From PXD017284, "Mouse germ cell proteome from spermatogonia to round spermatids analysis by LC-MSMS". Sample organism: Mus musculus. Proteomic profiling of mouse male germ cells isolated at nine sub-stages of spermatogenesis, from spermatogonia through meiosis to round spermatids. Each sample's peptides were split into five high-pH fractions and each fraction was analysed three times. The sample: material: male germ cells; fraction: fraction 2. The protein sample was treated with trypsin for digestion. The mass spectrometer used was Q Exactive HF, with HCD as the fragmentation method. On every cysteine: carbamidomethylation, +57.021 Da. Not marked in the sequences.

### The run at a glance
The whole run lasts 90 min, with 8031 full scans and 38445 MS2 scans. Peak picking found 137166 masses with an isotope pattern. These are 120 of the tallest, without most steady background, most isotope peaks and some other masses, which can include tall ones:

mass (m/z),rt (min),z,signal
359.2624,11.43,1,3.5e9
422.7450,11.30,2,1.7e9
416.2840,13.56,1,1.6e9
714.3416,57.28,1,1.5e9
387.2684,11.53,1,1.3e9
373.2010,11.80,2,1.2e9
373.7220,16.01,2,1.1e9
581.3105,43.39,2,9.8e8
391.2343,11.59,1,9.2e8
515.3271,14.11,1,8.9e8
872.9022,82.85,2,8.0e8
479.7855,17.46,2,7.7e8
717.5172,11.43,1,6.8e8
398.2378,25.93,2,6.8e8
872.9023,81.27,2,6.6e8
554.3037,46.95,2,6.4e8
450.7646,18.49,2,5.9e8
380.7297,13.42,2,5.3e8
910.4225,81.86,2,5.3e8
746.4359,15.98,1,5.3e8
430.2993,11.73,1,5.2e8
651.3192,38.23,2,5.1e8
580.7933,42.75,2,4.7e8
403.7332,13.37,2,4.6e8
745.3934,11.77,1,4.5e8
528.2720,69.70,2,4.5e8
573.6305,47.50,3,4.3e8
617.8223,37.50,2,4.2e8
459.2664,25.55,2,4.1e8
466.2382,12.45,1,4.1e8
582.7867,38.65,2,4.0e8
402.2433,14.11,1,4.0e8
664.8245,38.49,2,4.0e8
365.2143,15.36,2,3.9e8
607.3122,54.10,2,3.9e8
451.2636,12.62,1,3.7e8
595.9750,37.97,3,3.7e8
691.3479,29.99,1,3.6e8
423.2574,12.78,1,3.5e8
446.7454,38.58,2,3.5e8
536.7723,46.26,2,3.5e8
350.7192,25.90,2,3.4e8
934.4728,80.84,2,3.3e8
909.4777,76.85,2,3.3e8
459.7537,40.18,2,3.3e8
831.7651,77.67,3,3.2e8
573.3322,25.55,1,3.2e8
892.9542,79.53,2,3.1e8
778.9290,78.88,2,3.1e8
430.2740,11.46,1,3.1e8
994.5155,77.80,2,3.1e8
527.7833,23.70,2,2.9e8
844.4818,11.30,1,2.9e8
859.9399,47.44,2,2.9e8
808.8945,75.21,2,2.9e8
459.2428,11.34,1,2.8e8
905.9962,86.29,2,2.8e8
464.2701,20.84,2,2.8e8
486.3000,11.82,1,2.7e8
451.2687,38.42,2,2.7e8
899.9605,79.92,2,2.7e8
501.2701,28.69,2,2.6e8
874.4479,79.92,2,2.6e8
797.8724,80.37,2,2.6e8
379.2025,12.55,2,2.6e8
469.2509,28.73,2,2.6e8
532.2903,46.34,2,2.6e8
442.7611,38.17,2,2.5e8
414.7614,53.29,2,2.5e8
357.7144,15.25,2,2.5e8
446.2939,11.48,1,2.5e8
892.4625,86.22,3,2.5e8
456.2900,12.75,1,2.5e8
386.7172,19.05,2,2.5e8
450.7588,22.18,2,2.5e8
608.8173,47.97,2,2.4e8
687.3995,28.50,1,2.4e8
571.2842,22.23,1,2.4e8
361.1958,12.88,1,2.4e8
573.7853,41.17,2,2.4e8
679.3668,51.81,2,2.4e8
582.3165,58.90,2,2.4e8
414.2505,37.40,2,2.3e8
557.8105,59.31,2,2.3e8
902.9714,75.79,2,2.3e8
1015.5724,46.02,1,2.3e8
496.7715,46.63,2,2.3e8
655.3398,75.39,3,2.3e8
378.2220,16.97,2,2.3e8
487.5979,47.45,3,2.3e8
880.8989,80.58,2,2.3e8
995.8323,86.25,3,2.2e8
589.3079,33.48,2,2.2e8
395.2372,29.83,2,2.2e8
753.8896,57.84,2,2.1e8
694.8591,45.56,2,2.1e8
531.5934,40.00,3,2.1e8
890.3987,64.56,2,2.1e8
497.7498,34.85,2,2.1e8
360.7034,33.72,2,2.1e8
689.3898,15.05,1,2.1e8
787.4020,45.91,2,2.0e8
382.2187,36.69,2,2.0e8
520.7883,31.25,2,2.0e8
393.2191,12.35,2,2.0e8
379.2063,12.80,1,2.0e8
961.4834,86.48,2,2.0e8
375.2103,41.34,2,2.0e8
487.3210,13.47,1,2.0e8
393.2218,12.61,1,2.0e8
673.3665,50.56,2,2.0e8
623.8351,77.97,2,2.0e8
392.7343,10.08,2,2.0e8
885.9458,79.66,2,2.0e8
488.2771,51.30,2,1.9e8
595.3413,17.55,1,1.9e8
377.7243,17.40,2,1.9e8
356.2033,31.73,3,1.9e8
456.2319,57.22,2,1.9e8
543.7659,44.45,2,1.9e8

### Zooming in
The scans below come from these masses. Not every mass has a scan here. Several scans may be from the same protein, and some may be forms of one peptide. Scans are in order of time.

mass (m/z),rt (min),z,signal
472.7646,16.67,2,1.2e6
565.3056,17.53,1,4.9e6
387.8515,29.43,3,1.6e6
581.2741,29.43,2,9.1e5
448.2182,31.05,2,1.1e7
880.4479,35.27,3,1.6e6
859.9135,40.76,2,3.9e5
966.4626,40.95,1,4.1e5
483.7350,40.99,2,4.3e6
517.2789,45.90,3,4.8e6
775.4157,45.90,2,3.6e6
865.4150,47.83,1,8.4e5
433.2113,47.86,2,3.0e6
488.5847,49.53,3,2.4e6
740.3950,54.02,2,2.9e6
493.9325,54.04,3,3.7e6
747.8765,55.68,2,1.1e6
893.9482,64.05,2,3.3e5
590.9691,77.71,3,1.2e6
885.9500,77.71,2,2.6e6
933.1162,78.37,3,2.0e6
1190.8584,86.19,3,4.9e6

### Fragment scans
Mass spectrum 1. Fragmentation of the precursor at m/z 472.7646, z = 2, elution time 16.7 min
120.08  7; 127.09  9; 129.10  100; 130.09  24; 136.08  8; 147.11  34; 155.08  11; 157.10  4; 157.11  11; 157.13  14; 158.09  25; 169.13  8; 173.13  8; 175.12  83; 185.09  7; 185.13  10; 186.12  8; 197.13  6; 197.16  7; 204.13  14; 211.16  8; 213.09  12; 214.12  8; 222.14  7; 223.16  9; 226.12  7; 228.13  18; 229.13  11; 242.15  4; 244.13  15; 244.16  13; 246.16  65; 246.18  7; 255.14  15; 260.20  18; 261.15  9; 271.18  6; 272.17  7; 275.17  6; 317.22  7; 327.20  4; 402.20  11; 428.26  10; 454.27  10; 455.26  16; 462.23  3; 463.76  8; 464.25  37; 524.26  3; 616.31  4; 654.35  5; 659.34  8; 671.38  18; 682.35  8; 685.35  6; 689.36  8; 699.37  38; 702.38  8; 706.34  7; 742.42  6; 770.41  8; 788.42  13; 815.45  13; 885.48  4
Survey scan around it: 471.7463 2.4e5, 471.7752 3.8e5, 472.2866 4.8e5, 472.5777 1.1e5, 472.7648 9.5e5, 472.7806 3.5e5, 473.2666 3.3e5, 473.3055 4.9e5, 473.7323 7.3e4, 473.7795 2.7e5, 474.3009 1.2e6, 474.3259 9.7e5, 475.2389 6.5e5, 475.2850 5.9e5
Fragment assignments: 175.12 (y1) | 246.16 (y2) | 699.37 (b6) | 464.25 (parent-NH3^2) | 158.09 (y1-NH3) | 671.38 (a6) | 788.42 (y7) | 229.13 (y2-NH3) | 157.11 (y1-H2O) | 770.41 (b7) | 463.76 (parent-H2O^2) | 682.35 (b6-NH3) | 689.36 (y6) | 742.42 (a7) | 327.20 (internal-VNL) | 462.23 (y4)
Best hit: RVNLSEAR (99%)
Protein: Paired mesoderm homeobox protein 2 (Prrx2, Q06348)

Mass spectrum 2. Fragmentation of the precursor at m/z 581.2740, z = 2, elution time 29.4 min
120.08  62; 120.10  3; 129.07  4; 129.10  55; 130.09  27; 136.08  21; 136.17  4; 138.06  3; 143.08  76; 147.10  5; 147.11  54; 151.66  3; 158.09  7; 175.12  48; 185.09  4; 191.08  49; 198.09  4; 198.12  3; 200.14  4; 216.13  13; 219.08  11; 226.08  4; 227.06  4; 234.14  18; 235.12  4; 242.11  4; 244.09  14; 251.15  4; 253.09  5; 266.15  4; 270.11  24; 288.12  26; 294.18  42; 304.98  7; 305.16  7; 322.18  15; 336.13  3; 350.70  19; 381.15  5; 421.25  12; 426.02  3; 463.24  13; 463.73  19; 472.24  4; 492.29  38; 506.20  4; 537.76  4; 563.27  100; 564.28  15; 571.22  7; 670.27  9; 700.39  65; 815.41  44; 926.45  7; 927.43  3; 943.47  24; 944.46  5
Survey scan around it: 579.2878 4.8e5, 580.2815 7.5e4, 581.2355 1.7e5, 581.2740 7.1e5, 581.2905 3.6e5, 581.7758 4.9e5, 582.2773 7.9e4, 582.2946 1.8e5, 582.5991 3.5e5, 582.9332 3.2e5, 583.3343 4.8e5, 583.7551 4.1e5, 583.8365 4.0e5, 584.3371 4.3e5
Fragment assignments: 143.08 (internal-AA) | 700.39 (y6) | 120.08 (imm. F) | 191.08 (a2) | 175.12 (y1) | 815.41 (y7) | 492.29 (y4) | 943.47 (y8) | 463.73 (y8-NH3^2) | 350.70 (y6^2) | 322.18 (y2) | 244.09 (internal-QN[+0.9840]) | 421.25 (y3) | 219.08 (b2) | 670.27 (b6) | 926.45 (y8-NH3) | 158.09 (y1-NH3) | 305.16 (y2-NH3) | 253.09 (internal-N[+0.9840]H) | 381.15 (internal-QN[+0.9840]H) | 537.76 (y9^2) | 472.24 (y8^2)
Best hit: SMQN[+0.9840]HAAVFR (99%)
Protein: Succinate dehydrogenase [ubiquinone] flavoprotein subunit, mitochondrial (Sdha, Q8K2B3)

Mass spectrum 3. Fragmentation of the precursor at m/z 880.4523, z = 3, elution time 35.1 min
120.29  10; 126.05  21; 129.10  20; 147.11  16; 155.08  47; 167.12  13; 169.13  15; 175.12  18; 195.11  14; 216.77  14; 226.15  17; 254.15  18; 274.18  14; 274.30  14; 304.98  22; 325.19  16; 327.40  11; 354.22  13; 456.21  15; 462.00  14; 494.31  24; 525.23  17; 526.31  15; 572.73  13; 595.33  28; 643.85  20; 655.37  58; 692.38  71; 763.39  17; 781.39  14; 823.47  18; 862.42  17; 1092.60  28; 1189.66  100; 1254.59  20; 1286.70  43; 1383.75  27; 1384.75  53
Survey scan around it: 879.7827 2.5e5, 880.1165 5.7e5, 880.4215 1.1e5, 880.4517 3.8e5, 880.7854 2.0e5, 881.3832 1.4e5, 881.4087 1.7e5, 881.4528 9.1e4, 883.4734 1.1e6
Fragment assignments: 1189.66 (y12) | 692.38 (y14^2) | 655.37 (y6) | 1384.75 (y14 13C) | 155.08 (b2) | 1286.70 (y13) | 595.33 (y12^2) | 1092.60 (y11) | 1383.75 (y14) | 129.10 (y1-H2O) | 643.85 (y13^2) | 1254.59 (b15) | 823.47 (y8) | 254.15 (b3) | 226.15 (a3) | 325.19 (b4) | 147.11 (y1) | 195.11 (internal-PP) | 781.39 (b10-H2O) | 167.12 (internal-PP-CO)
Best hit: GPVAGTGASTPEGTAPPPPTAPAPPKGEK via the M+2 peak (90%)
Protein: Nonsense-mediated mRNA decay factor SMG9 (Smg9, Q9DB90)

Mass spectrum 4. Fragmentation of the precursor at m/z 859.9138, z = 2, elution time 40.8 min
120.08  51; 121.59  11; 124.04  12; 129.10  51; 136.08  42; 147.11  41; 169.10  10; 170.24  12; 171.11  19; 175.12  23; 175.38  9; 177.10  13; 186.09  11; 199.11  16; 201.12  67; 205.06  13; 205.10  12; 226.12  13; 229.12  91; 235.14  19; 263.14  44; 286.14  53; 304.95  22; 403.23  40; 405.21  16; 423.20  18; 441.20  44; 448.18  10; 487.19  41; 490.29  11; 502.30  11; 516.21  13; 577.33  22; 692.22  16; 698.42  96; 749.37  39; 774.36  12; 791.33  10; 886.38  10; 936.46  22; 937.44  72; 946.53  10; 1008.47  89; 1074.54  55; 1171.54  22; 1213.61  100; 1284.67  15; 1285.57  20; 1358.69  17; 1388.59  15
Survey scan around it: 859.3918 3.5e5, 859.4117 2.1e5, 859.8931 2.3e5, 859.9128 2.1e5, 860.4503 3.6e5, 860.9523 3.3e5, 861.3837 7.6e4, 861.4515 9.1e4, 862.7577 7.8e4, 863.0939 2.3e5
Fragment assignments: 1213.61 (y12) | 698.42 (y7) | 201.12 (y2-NH3) | 129.10 (y1-H2O) | 441.20 (b6-CH4SO) | 147.11 (y1) | 487.19 (b6-H2O) | 403.23 (y4) | 1284.67 (y13) | 205.06 (b2) | 516.21 (internal-PTAMD) | 502.30 (y5)
Best hit: GM[+15.9949]GTAAPTAMDPVVGQAK via the M+1 peak (90%)
Protein: Nonsense-mediated mRNA decay factor SMG9 (Smg9, Q9DB90)

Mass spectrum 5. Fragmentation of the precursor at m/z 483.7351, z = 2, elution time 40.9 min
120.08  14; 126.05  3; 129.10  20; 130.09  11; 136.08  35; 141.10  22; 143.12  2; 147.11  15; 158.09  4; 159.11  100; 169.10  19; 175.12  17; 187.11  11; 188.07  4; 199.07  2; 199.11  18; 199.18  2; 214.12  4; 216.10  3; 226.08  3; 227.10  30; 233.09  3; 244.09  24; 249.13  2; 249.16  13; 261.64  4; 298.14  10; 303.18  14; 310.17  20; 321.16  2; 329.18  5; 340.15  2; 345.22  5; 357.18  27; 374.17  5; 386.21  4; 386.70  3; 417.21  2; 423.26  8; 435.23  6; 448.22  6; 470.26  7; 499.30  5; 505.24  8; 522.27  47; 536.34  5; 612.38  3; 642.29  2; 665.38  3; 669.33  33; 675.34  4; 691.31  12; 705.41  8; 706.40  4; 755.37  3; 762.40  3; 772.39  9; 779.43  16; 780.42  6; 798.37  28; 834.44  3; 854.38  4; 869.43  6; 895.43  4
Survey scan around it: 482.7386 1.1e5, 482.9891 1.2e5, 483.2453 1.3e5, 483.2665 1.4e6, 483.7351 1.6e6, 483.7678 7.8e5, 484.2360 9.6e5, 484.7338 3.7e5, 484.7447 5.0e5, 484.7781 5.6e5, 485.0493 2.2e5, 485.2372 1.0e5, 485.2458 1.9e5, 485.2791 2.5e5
Fragment assignments: 522.27 (y4) | 136.08 (imm. Y) | 669.33 (y5) | 798.37 (y6) | 141.10 (a2) | 169.10 (b2) | 175.12 (y1) | 120.08 (imm. F) | 298.14 (b3) | 505.24 (y4-NH3) | 448.22 (y7^2) | 374.17 (internal-PEF) | 261.64 (y4^2) | 158.09 (y1-NH3) | 895.43 (y7) | 321.16 (y2-NH3)
Best hit: APEFPSYR (99%)
Protein: Ubiquitin carboxyl-terminal hydrolase 48 (Usp48, Q3V0C5)
Another precursor seems to contribute: SVNELIYK, charge 2, m/z 483.27; its peaks: 147.11 (y1) | 187.11 (b2) | 310.17 (y2) | 423.26 (y3) | 536.34 (y4) | 665.38 (y5) | 779.43 (y6)

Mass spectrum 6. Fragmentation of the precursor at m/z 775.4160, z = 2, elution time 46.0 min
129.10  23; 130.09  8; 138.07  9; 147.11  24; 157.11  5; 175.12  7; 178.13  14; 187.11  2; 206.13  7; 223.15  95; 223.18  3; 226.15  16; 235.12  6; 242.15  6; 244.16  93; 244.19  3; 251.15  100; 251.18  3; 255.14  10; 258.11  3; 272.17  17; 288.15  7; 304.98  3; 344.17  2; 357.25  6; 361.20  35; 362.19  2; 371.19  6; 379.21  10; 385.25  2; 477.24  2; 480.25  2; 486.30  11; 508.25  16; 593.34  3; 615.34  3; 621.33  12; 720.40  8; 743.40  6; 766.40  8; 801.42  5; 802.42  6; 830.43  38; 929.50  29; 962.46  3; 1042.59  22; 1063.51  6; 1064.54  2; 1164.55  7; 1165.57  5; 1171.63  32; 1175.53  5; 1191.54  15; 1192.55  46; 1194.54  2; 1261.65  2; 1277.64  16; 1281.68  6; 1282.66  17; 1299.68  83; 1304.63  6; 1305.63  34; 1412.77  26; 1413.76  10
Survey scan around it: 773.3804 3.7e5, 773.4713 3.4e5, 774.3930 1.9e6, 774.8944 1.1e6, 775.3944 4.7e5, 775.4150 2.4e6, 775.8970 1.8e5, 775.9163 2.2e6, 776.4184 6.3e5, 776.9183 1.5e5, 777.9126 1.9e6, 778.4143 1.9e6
Fragment assignments: 251.15 (b2) | 223.15 (a2) | 1299.68 (y11) | 830.43 (y7) | 361.20 (b3-H2O) | 1171.63 (y10) | 929.50 (y8) | 1412.77 (y12) | 1042.59 (y9) | 1282.66 (y11-NH3) | 272.17 (y2) | 508.25 (b4) | 621.33 (b5) | 486.30 (y4) | 255.14 (y2-NH3) | 379.21 (b3) | 720.40 (b6) | 175.12 (y1) | 371.19 (internal-LQE) | 743.40 (y6) | 242.15 (internal-LQ) | 1281.68 (y11-H2O) | 1165.57 (b10) | 157.11 (y1-H2O) | 615.34 (y5) | 593.34 (a5) | 258.11 (internal-QE) | 385.25 (y3) | 480.25 (a4) | 1261.65 (b11-NH3) | 1064.54 (b9) | 187.11 (internal-VS)
Best hit: HLQELVSQETLPR (99%)
Protein: Negative elongation factor B (Nelfb, Q8C4Y3)

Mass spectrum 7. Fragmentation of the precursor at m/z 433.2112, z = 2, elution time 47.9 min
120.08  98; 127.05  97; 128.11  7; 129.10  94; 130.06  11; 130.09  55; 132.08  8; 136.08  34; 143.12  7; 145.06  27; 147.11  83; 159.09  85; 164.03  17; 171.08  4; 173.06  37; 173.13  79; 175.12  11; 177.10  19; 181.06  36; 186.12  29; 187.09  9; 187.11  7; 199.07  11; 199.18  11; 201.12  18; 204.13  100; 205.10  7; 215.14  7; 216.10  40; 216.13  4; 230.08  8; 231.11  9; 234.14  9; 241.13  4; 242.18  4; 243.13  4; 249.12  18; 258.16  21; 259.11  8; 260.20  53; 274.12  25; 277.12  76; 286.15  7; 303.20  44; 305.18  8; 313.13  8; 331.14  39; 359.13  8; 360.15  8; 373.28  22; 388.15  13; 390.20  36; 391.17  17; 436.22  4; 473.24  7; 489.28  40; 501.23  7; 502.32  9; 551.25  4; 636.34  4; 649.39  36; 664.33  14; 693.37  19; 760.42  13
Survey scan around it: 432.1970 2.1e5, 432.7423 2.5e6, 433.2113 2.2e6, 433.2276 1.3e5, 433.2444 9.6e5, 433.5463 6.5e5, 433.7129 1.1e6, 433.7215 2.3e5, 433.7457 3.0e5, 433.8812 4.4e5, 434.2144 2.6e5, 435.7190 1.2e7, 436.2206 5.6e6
Fragment assignments: 204.13 (y2) | 120.08 (imm. F) | 129.10 (y1-H2O) | 159.09 (imm. W) | 147.11 (y1) | 130.09 (y1-NH3) | 303.20 (y3) | 489.28 (y4) | 173.06 (b2) | 186.12 (y2-H2O) | 145.06 (a2) | 693.37 (y6) | 359.13 (b4-H2O) | 230.08 (b3) | 187.11 (y2-NH3) | 636.34 (y5)
Best hit: GDGFWVGK (99%)
Protein: Ubiquitin carboxyl-terminal hydrolase 48 (Usp48, Q3V0C5)

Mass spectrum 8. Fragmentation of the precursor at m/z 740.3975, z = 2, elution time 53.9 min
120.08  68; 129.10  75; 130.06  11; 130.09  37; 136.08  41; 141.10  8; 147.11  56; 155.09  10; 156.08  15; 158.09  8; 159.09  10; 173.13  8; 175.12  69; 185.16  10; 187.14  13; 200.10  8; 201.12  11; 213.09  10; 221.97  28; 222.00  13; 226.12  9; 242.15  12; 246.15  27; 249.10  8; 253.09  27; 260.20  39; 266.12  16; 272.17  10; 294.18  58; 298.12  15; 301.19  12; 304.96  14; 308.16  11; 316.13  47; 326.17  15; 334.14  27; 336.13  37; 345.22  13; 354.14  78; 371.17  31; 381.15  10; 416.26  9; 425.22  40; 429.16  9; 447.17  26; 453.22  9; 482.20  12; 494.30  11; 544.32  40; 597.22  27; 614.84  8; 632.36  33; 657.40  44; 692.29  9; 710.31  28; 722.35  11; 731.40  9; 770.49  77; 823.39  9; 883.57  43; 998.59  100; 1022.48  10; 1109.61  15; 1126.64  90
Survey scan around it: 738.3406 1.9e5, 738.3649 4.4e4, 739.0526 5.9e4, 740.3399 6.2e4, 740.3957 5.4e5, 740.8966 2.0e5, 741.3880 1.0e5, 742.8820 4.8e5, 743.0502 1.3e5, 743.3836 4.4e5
Fragment assignments: 998.59 (y9) | 1126.64 (y10) | 354.14 (b3) | 770.49 (y7) | 175.12 (y1) | 657.40 (y6) | 883.57 (y8) | 544.32 (y5) | 336.13 (b3-H2O) | 632.36 (y11^2) | 710.31 (b6) | 597.22 (b5) | 253.09 (internal-DH) | 246.15 (y2) | 266.12 (internal-HQ) | 345.22 (y3) | 242.15 (internal-LQ) | 482.20 (b4) | 381.15 (internal-DHQ) | 416.26 (y4) | 823.39 (b7) | 692.29 (b6-H2O) | 200.10 (internal-QA) | 158.09 (y1-NH3)
Best hit: TDHQDILLQAVAR (99%)
Protein: Predicted gene 45194 (Gm45194, A0A140LJG2)

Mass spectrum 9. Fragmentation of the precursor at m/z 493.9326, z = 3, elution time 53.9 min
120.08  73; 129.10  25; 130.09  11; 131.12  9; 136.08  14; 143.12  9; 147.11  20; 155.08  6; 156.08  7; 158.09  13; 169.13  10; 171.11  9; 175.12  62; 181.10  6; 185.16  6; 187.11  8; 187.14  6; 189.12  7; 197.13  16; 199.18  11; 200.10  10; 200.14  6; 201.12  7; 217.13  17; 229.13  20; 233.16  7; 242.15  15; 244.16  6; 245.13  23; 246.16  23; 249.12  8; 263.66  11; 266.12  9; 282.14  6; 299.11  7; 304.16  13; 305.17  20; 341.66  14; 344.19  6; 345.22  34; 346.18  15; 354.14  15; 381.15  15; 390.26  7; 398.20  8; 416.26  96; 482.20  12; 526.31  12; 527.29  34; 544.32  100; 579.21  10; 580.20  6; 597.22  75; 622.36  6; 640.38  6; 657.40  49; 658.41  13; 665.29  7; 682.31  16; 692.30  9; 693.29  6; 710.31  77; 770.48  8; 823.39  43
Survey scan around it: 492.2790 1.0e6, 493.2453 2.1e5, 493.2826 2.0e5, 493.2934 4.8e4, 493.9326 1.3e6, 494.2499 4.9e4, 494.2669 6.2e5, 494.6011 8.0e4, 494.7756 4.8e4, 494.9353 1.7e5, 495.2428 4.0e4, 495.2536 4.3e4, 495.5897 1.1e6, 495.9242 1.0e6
The same neutral mass as scan 8, in a different charge state and at about the same time. The peaks in common include that scan's b7, y1, y2, y3, y4, y5, y6 and y7.
Fragment assignments: 544.32 (y5) | 416.26 (y4) | 710.31 (b6) | 597.22 (b5) | 175.12 (y1) | 657.40 (y6) | 823.39 (b7) | 527.29 (y5-NH3) | 345.22 (y3) | 246.16 (y2) | 229.13 (y2-NH3) | 682.31 (a6) | 354.14 (b3) | 381.15 (internal-DHQ) | 242.15 (internal-LQ) | 158.09 (y1-NH3) | 482.20 (b4) | 579.21 (b5-H2O) | 200.10 (internal-QA) | 143.12 (internal-AV-CO) | 692.30 (b6-H2O) | 171.11 (internal-AV) | 266.12 (internal-HQ) | 770.48 (y7) | 299.11 (b5^2) | 693.29 (b6-NH3) | 640.38 (y6-NH3)
Best hit: TDHQDILLQAVAR (99%)
Protein: Predicted gene 45194 (Gm45194, A0A140LJG2)

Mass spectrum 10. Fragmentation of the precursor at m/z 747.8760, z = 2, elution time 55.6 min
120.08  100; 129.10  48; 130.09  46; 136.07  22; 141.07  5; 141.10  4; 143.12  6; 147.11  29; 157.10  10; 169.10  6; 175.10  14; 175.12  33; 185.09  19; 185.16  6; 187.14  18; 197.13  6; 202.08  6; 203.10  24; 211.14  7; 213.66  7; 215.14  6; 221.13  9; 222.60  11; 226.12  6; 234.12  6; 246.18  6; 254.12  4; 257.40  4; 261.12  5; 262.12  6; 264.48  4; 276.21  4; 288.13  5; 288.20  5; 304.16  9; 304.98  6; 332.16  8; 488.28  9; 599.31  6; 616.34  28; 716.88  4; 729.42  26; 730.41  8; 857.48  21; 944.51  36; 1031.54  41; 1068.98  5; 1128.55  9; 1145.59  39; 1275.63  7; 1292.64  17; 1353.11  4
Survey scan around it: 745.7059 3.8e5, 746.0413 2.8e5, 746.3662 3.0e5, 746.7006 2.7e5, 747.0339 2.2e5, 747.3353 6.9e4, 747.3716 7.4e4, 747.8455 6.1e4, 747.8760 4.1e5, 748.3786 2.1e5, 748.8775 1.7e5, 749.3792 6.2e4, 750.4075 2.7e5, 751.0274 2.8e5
Fragment assignments: 120.08 (imm. F) | 1031.54 (y9) | 1145.59 (y10) | 944.51 (y8) | 175.12 (y1) | 616.34 (y5) | 729.42 (y6) | 203.10 (b2) | 857.48 (y7) | 185.09 (b2-H2O) | 1292.64 (y11) | 175.10 (a2) | 488.28 (y4) | 1128.55 (y10-NH3) | 304.16 (y2) | 332.16 (b3-H2O) | 1275.63 (y11-NH3) | 262.12 (internal-FN) | 202.08 (internal-NS) | 234.12 (internal-FN-CO) | 599.31 (y5-NH3)
Best hit: TTFNSSQLQALER (99%)
Protein: Paired mesoderm homeobox protein 2 (Prrx2, Q06348) (or a close relative)

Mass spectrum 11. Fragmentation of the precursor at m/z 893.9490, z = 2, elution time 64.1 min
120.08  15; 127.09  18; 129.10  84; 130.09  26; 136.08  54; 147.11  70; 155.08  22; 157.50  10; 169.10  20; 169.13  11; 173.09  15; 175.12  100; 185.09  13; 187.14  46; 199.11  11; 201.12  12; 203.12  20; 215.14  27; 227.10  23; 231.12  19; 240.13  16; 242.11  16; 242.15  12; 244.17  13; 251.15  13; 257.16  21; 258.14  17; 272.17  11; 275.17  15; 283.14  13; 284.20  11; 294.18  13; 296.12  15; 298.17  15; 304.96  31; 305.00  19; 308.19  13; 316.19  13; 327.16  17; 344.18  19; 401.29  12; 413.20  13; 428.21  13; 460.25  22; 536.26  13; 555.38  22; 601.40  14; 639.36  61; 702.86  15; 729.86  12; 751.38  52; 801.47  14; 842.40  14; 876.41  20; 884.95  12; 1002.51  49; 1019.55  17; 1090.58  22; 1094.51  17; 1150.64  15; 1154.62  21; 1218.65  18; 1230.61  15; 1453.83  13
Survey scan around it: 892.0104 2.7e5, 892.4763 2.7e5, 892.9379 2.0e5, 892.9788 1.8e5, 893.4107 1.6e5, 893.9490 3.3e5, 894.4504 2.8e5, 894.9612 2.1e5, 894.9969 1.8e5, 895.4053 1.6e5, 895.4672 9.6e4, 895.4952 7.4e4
Fragment assignments: 175.12 (y1) | 1002.51 (y9-NH3) | 1090.58 (y10) | 155.08 (b2) | 1218.65 (y12) | 127.09 (a2) | 1019.55 (y9) | 242.11 (b3) | 601.40 (y5) | 801.47 (y7) | 401.29 (y3) | 884.95 (parent-H2O^2)
Best hit: GPSPETGAAAM[+15.9949]AESIIIR (99%)
Protein: Nuclear protein localization protein 4 homolog (Nploc4, A0A991EQV5)

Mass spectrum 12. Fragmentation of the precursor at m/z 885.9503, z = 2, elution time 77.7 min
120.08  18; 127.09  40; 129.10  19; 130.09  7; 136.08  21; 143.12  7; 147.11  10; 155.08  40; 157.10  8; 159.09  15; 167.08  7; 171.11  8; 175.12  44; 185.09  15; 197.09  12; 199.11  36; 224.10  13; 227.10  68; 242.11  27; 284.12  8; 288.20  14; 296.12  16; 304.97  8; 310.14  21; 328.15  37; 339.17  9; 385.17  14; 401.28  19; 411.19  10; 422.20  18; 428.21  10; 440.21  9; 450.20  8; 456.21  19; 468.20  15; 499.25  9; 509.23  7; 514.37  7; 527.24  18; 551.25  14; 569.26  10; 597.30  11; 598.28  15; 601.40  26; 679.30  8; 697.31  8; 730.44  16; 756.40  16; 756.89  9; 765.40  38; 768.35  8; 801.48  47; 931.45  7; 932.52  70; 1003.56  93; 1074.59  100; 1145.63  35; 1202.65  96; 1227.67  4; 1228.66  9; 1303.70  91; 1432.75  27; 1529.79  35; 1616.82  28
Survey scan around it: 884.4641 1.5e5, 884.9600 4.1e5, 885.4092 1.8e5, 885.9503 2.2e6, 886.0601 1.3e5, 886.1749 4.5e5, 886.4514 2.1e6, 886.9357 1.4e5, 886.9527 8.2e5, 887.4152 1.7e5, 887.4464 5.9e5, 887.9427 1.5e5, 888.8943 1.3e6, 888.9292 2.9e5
Against scan 11, the neutral mass is about 16.00 Da lighter. Shared peaks include scan 11's b2, b3, y1, y3, y5 and y7. Shifted by that mass: that scan's y9 to 1003.56, y10 to 1074.59, y12 to 1202.65.
Fragment assignments: 1074.59 (y10) | 1202.65 (y12) | 1003.56 (y9) | 1303.70 (y13) | 932.52 (y8) | 227.10 (internal-PE) | 801.48 (y7) | 175.12 (y1) | 155.08 (b2) | 127.09 (a2) | 765.40 (y15^2) | 328.15 (internal-PET) | 199.11 (internal-PE-CO) | 1145.63 (y11) | 1529.79 (y15) | 1616.82 (y16) | 242.11 (b3) | 1432.75 (y14) | 601.40 (y5) | 310.14 (internal-PET-H2O) | 401.28 (y3) | 456.21 (internal-PETGA) | 527.24 (internal-PETGAA) | 730.44 (y6) | 185.09 (internal-PS) | 468.20 (b5) | 385.17 (internal-PETG) | 288.20 (y2) | 551.25 (b6-H2O) | 224.10 (b3-H2O) | 569.26 (b6) | 411.19 (internal-PSPE) | 339.17 (b4) | 440.21 (a5) | 679.30 (b8-H2O) | 450.20 (b5-H2O) | 157.10 (internal-PS-CO) | 768.35 (b9) | 697.31 (b8) | 167.08 (internal-PS-H2O) | 514.37 (y4)
Best hit: GPSPETGAAAMAESIIIR (99%)
Protein: Nuclear protein localization protein 4 homolog (Nploc4, A0A991EQV5)

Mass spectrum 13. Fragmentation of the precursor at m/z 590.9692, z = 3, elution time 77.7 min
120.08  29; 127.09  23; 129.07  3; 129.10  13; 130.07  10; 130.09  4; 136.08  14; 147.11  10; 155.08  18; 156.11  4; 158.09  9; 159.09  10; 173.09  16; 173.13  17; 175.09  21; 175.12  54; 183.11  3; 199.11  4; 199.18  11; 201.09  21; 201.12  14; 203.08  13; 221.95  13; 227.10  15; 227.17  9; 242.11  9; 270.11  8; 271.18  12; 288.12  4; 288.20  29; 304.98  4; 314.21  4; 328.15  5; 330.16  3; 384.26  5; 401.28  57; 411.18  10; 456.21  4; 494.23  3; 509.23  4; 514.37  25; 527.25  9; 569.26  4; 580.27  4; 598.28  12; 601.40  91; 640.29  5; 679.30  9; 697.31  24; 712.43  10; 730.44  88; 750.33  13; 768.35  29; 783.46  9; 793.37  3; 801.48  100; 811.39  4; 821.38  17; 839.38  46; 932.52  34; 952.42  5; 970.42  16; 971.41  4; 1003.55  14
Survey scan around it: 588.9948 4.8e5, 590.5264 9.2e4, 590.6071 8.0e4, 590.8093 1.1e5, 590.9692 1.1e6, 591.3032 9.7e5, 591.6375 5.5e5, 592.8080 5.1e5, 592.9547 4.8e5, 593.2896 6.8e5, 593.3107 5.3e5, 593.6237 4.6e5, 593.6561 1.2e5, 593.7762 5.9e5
Same neutral mass as scan 12, at another charge and at about the same time. The peaks in common include that scan's y2, y3, y4, y5, y6, y7, y8 and y9.
Fragment assignments: 801.48 (y7) | 601.40 (y5) | 730.44 (y6) | 401.28 (y3) | 175.12 (y1) | 839.38 (b10) | 932.52 (y8) | 768.35 (b9) | 288.20 (y2) | 514.37 (y4) | 697.31 (b8) | 127.09 (a2) | 201.09 (internal-AE) | 175.09 (internal-AM-CO) | 155.08 (b2) | 173.13 (internal-SI-CO) | 821.38 (b10-H2O) | 173.09 (internal-AE-CO) | 970.42 (b11) | 227.10 (internal-PE) | 201.12 (internal-SI) | 1003.55 (y9) | 203.08 (internal-AM) | 750.33 (b9-H2O) | 271.18 (y2-NH3) | 199.18 (internal-II-CO) | 712.43 (y6-H2O) | 411.18 (internal-PSPE) | 227.17 (internal-II) | 242.11 (b3) | 783.46 (y7-H2O) | 679.30 (b8-H2O) | 158.09 (y1-NH3) | 527.25 (internal-PETGAA) | 270.11 (internal-ETG-H2O) | 328.15 (internal-PET) | 952.42 (b11-H2O) | 384.26 (y3-NH3) | 569.26 (b6) | 811.39 (a10) | 456.21 (internal-PETGA) | 199.11 (internal-PE-CO) | 314.21 (internal-SII) | 288.12 (internal-ETG) | 330.16 (internal-ESI) | 129.07 (internal-GA) | 183.11 (internal-SI-H2O)
Best hit: GPSPETGAAAMAESIIIR (99%)
Protein: Nuclear protein localization protein 4 homolog (Nploc4, A0A991EQV5)

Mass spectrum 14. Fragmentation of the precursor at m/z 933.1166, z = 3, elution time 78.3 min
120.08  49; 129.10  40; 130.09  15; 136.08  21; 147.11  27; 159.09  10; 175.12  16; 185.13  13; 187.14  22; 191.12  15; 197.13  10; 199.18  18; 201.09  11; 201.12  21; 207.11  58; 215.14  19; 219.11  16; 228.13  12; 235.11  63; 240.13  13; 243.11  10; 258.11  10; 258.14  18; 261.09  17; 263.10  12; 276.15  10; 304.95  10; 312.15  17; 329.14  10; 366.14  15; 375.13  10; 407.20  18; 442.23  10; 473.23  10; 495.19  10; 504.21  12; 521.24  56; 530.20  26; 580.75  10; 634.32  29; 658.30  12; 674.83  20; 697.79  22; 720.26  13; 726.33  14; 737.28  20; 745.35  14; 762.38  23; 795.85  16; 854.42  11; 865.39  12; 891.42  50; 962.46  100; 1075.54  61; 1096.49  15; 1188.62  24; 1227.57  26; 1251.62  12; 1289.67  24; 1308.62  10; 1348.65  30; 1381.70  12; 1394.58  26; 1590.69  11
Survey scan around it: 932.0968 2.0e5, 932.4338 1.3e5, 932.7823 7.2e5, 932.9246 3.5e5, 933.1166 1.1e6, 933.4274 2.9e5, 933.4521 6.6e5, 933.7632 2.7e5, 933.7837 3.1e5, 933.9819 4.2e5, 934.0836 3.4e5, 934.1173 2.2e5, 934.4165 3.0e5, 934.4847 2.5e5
Fragment assignments: 235.11 (b2) | 1075.54 (y9) | 207.11 (a2) | 521.24 (y4) | 891.42 (y7) | 120.08 (imm. F) | 129.10 (y1-H2O) | 634.32 (y5) | 147.11 (y1) | 1394.58 (b12) | 530.20 (internal-PTSED) | 1188.62 (y10) | 1289.67 (y11) | 762.38 (y6) | 187.14 (internal-IT-CO) | 697.79 (b12^2) | 737.28 (b6) | 215.14 (internal-IT) | 407.20 (y3) | 258.14 (y2-H2O) | 261.09 (internal-ME) | 795.85 (b14-H2O^2) | 366.14 (b3) | 130.09 (y1-NH3) | 745.35 (y6-NH3) | 185.13 (internal-IA) | 720.26 (b6-NH3) | 228.13 (internal-LN) | 865.39 (b7) | 504.21 (y4-NH3) | 201.09 (internal-AE) | 1590.69 (b14-H2O) | 197.13 (internal-IT-H2O) | 329.14 (internal-AEQ) | 243.11 (internal-NQ) | 495.19 (b4) | 258.11 (internal-EQ) | 276.15 (y2) | 375.13 (internal-MEN) | 442.23 (internal-IAEQ)
Best hit: SFMENQKPTSEDITLIAEQLNMEK via the M+1 peak (99%)
Protein: POU domain, class 2, transcription factor 1 (Pou2f1, P25425)

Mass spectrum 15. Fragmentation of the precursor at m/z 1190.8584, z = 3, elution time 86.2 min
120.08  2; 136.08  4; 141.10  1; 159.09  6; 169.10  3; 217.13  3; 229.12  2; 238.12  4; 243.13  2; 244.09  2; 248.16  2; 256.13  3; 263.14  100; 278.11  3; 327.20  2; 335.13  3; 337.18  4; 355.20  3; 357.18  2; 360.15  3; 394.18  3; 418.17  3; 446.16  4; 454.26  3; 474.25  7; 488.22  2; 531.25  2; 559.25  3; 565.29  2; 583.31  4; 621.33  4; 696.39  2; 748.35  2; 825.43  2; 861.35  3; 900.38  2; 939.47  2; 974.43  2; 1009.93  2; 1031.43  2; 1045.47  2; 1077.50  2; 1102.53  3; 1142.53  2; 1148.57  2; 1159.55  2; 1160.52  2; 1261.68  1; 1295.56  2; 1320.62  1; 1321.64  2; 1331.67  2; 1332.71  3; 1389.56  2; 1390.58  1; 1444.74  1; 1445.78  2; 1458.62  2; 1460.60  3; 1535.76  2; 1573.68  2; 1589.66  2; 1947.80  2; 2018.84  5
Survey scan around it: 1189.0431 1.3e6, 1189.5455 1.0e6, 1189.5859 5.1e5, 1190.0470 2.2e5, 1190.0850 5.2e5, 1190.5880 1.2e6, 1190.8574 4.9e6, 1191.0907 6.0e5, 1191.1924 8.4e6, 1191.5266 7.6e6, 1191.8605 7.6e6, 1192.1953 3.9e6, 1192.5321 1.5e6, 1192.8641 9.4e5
Fragment assignments: 263.14 (y2) | 159.09 (imm. W) | 2018.84 (b18) | 238.12 (internal-PAS-H2O) | 583.31 (internal-PASVVE) | 136.08 (imm. Y) | 446.16 (b4) | 256.13 (internal-PAS) | 335.13 (internal-NYG) | 169.10 (internal-AP) | 355.20 (internal-PASV) | 418.17 (a4) | 278.11 (internal-NY) | 559.25 (b5) | 454.26 (internal-PASVV) | 394.18 (y3) | 531.25 (a5) | 1589.66 (b14) | 244.09 (internal-DQ) | 120.08 (imm. F) | 1458.62 (b13) | 229.12 (internal-VE) | 1295.56 (b12) | 357.18 (internal-LEN) | 243.13 (internal-EL) | 1947.80 (b17) | 1009.93 (b18^2) | 141.10 (internal-AP-CO)
Best hit: GSDWLGDQDAIHYMTEQAPASVVELENYGMPF (90%)
Protein: Succinate dehydrogenase [ubiquinone] flavoprotein subunit, mitochondrial (Sdha, Q8K2B3)

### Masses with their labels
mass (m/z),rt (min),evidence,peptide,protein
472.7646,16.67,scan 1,RVNLSEAR,Prrx2
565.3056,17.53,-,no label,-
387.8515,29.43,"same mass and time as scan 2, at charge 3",SMQN[+0.9840]HAAVFR,Sdha
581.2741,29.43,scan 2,SMQN[+0.9840]HAAVFR,Sdha
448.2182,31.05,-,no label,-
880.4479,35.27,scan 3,GPVAGTGASTPEGTAPPPPTAPAPPKGEK via the M+2 peak,Smg9
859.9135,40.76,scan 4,GM[+15.9949]GTAAPTAMDPVVGQAK via the M+1 peak,Smg9
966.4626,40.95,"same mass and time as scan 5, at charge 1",APEFPSYR,Usp48
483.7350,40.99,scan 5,APEFPSYR,Usp48
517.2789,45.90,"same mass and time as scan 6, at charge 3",HLQELVSQETLPR,Nelfb
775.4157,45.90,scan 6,HLQELVSQETLPR,Nelfb
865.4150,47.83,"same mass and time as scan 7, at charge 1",GDGFWVGK,Usp48
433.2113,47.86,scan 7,GDGFWVGK,Usp48
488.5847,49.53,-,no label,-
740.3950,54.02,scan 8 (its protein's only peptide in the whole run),TDHQDILLQAVAR,Predicted gene 45194 (A0A140LJG2) (rests on one peptide)
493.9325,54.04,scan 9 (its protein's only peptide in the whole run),TDHQDILLQAVAR,Predicted gene 45194 (A0A140LJG2) (rests on one peptide)
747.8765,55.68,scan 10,TTFNSSQLQALER,Prrx2 (or a close relative)
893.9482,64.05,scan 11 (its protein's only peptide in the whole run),GPSPETGAAAM[+15.9949]AESIIIR,Nploc4 (rests on one peptide)
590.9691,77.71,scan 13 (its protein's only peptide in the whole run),GPSPETGAAAMAESIIIR,Nploc4 (rests on one peptide)
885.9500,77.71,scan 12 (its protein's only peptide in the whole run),GPSPETGAAAMAESIIIR,Nploc4 (rests on one peptide)
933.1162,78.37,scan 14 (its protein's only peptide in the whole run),SFMENQKPTSEDITLIAEQLNMEK via the M+1 peak,Pou2f1 (rests on one peptide)
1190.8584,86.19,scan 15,GSDWLGDQDAIHYMTEQAPASVVELENYGMPF,Sdha

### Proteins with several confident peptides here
- Scans 1 and 10: 2 peptides of Paired mesoderm homeobox protein 2 (Prrx2, Q06348). These scans cover residues 103-115 and 134-141 of its 247 residues. 1 of the peptides could also come from a close relative.
- Scans 2 and 15: 2 peptides of Succinate dehydrogenase [ubiquinone] flavoprotein subunit, mitochondrial (Sdha, Q8K2B3). These scans cover residues 129-160 and 518-527 of its 664 residues.
- Scans 3 and 4: 2 peptides of Nonsense-mediated mRNA decay factor SMG9 (Smg9, Q9DB90). These scans cover residues 109-137 and 153-170 of its 520 residues.
- Scans 5 and 7: 2 peptides of Ubiquitin carboxyl-terminal hydrolase 48 (Usp48, Q3V0C5). These scans cover residues 587-594 and 681-688 of its 1052 residues.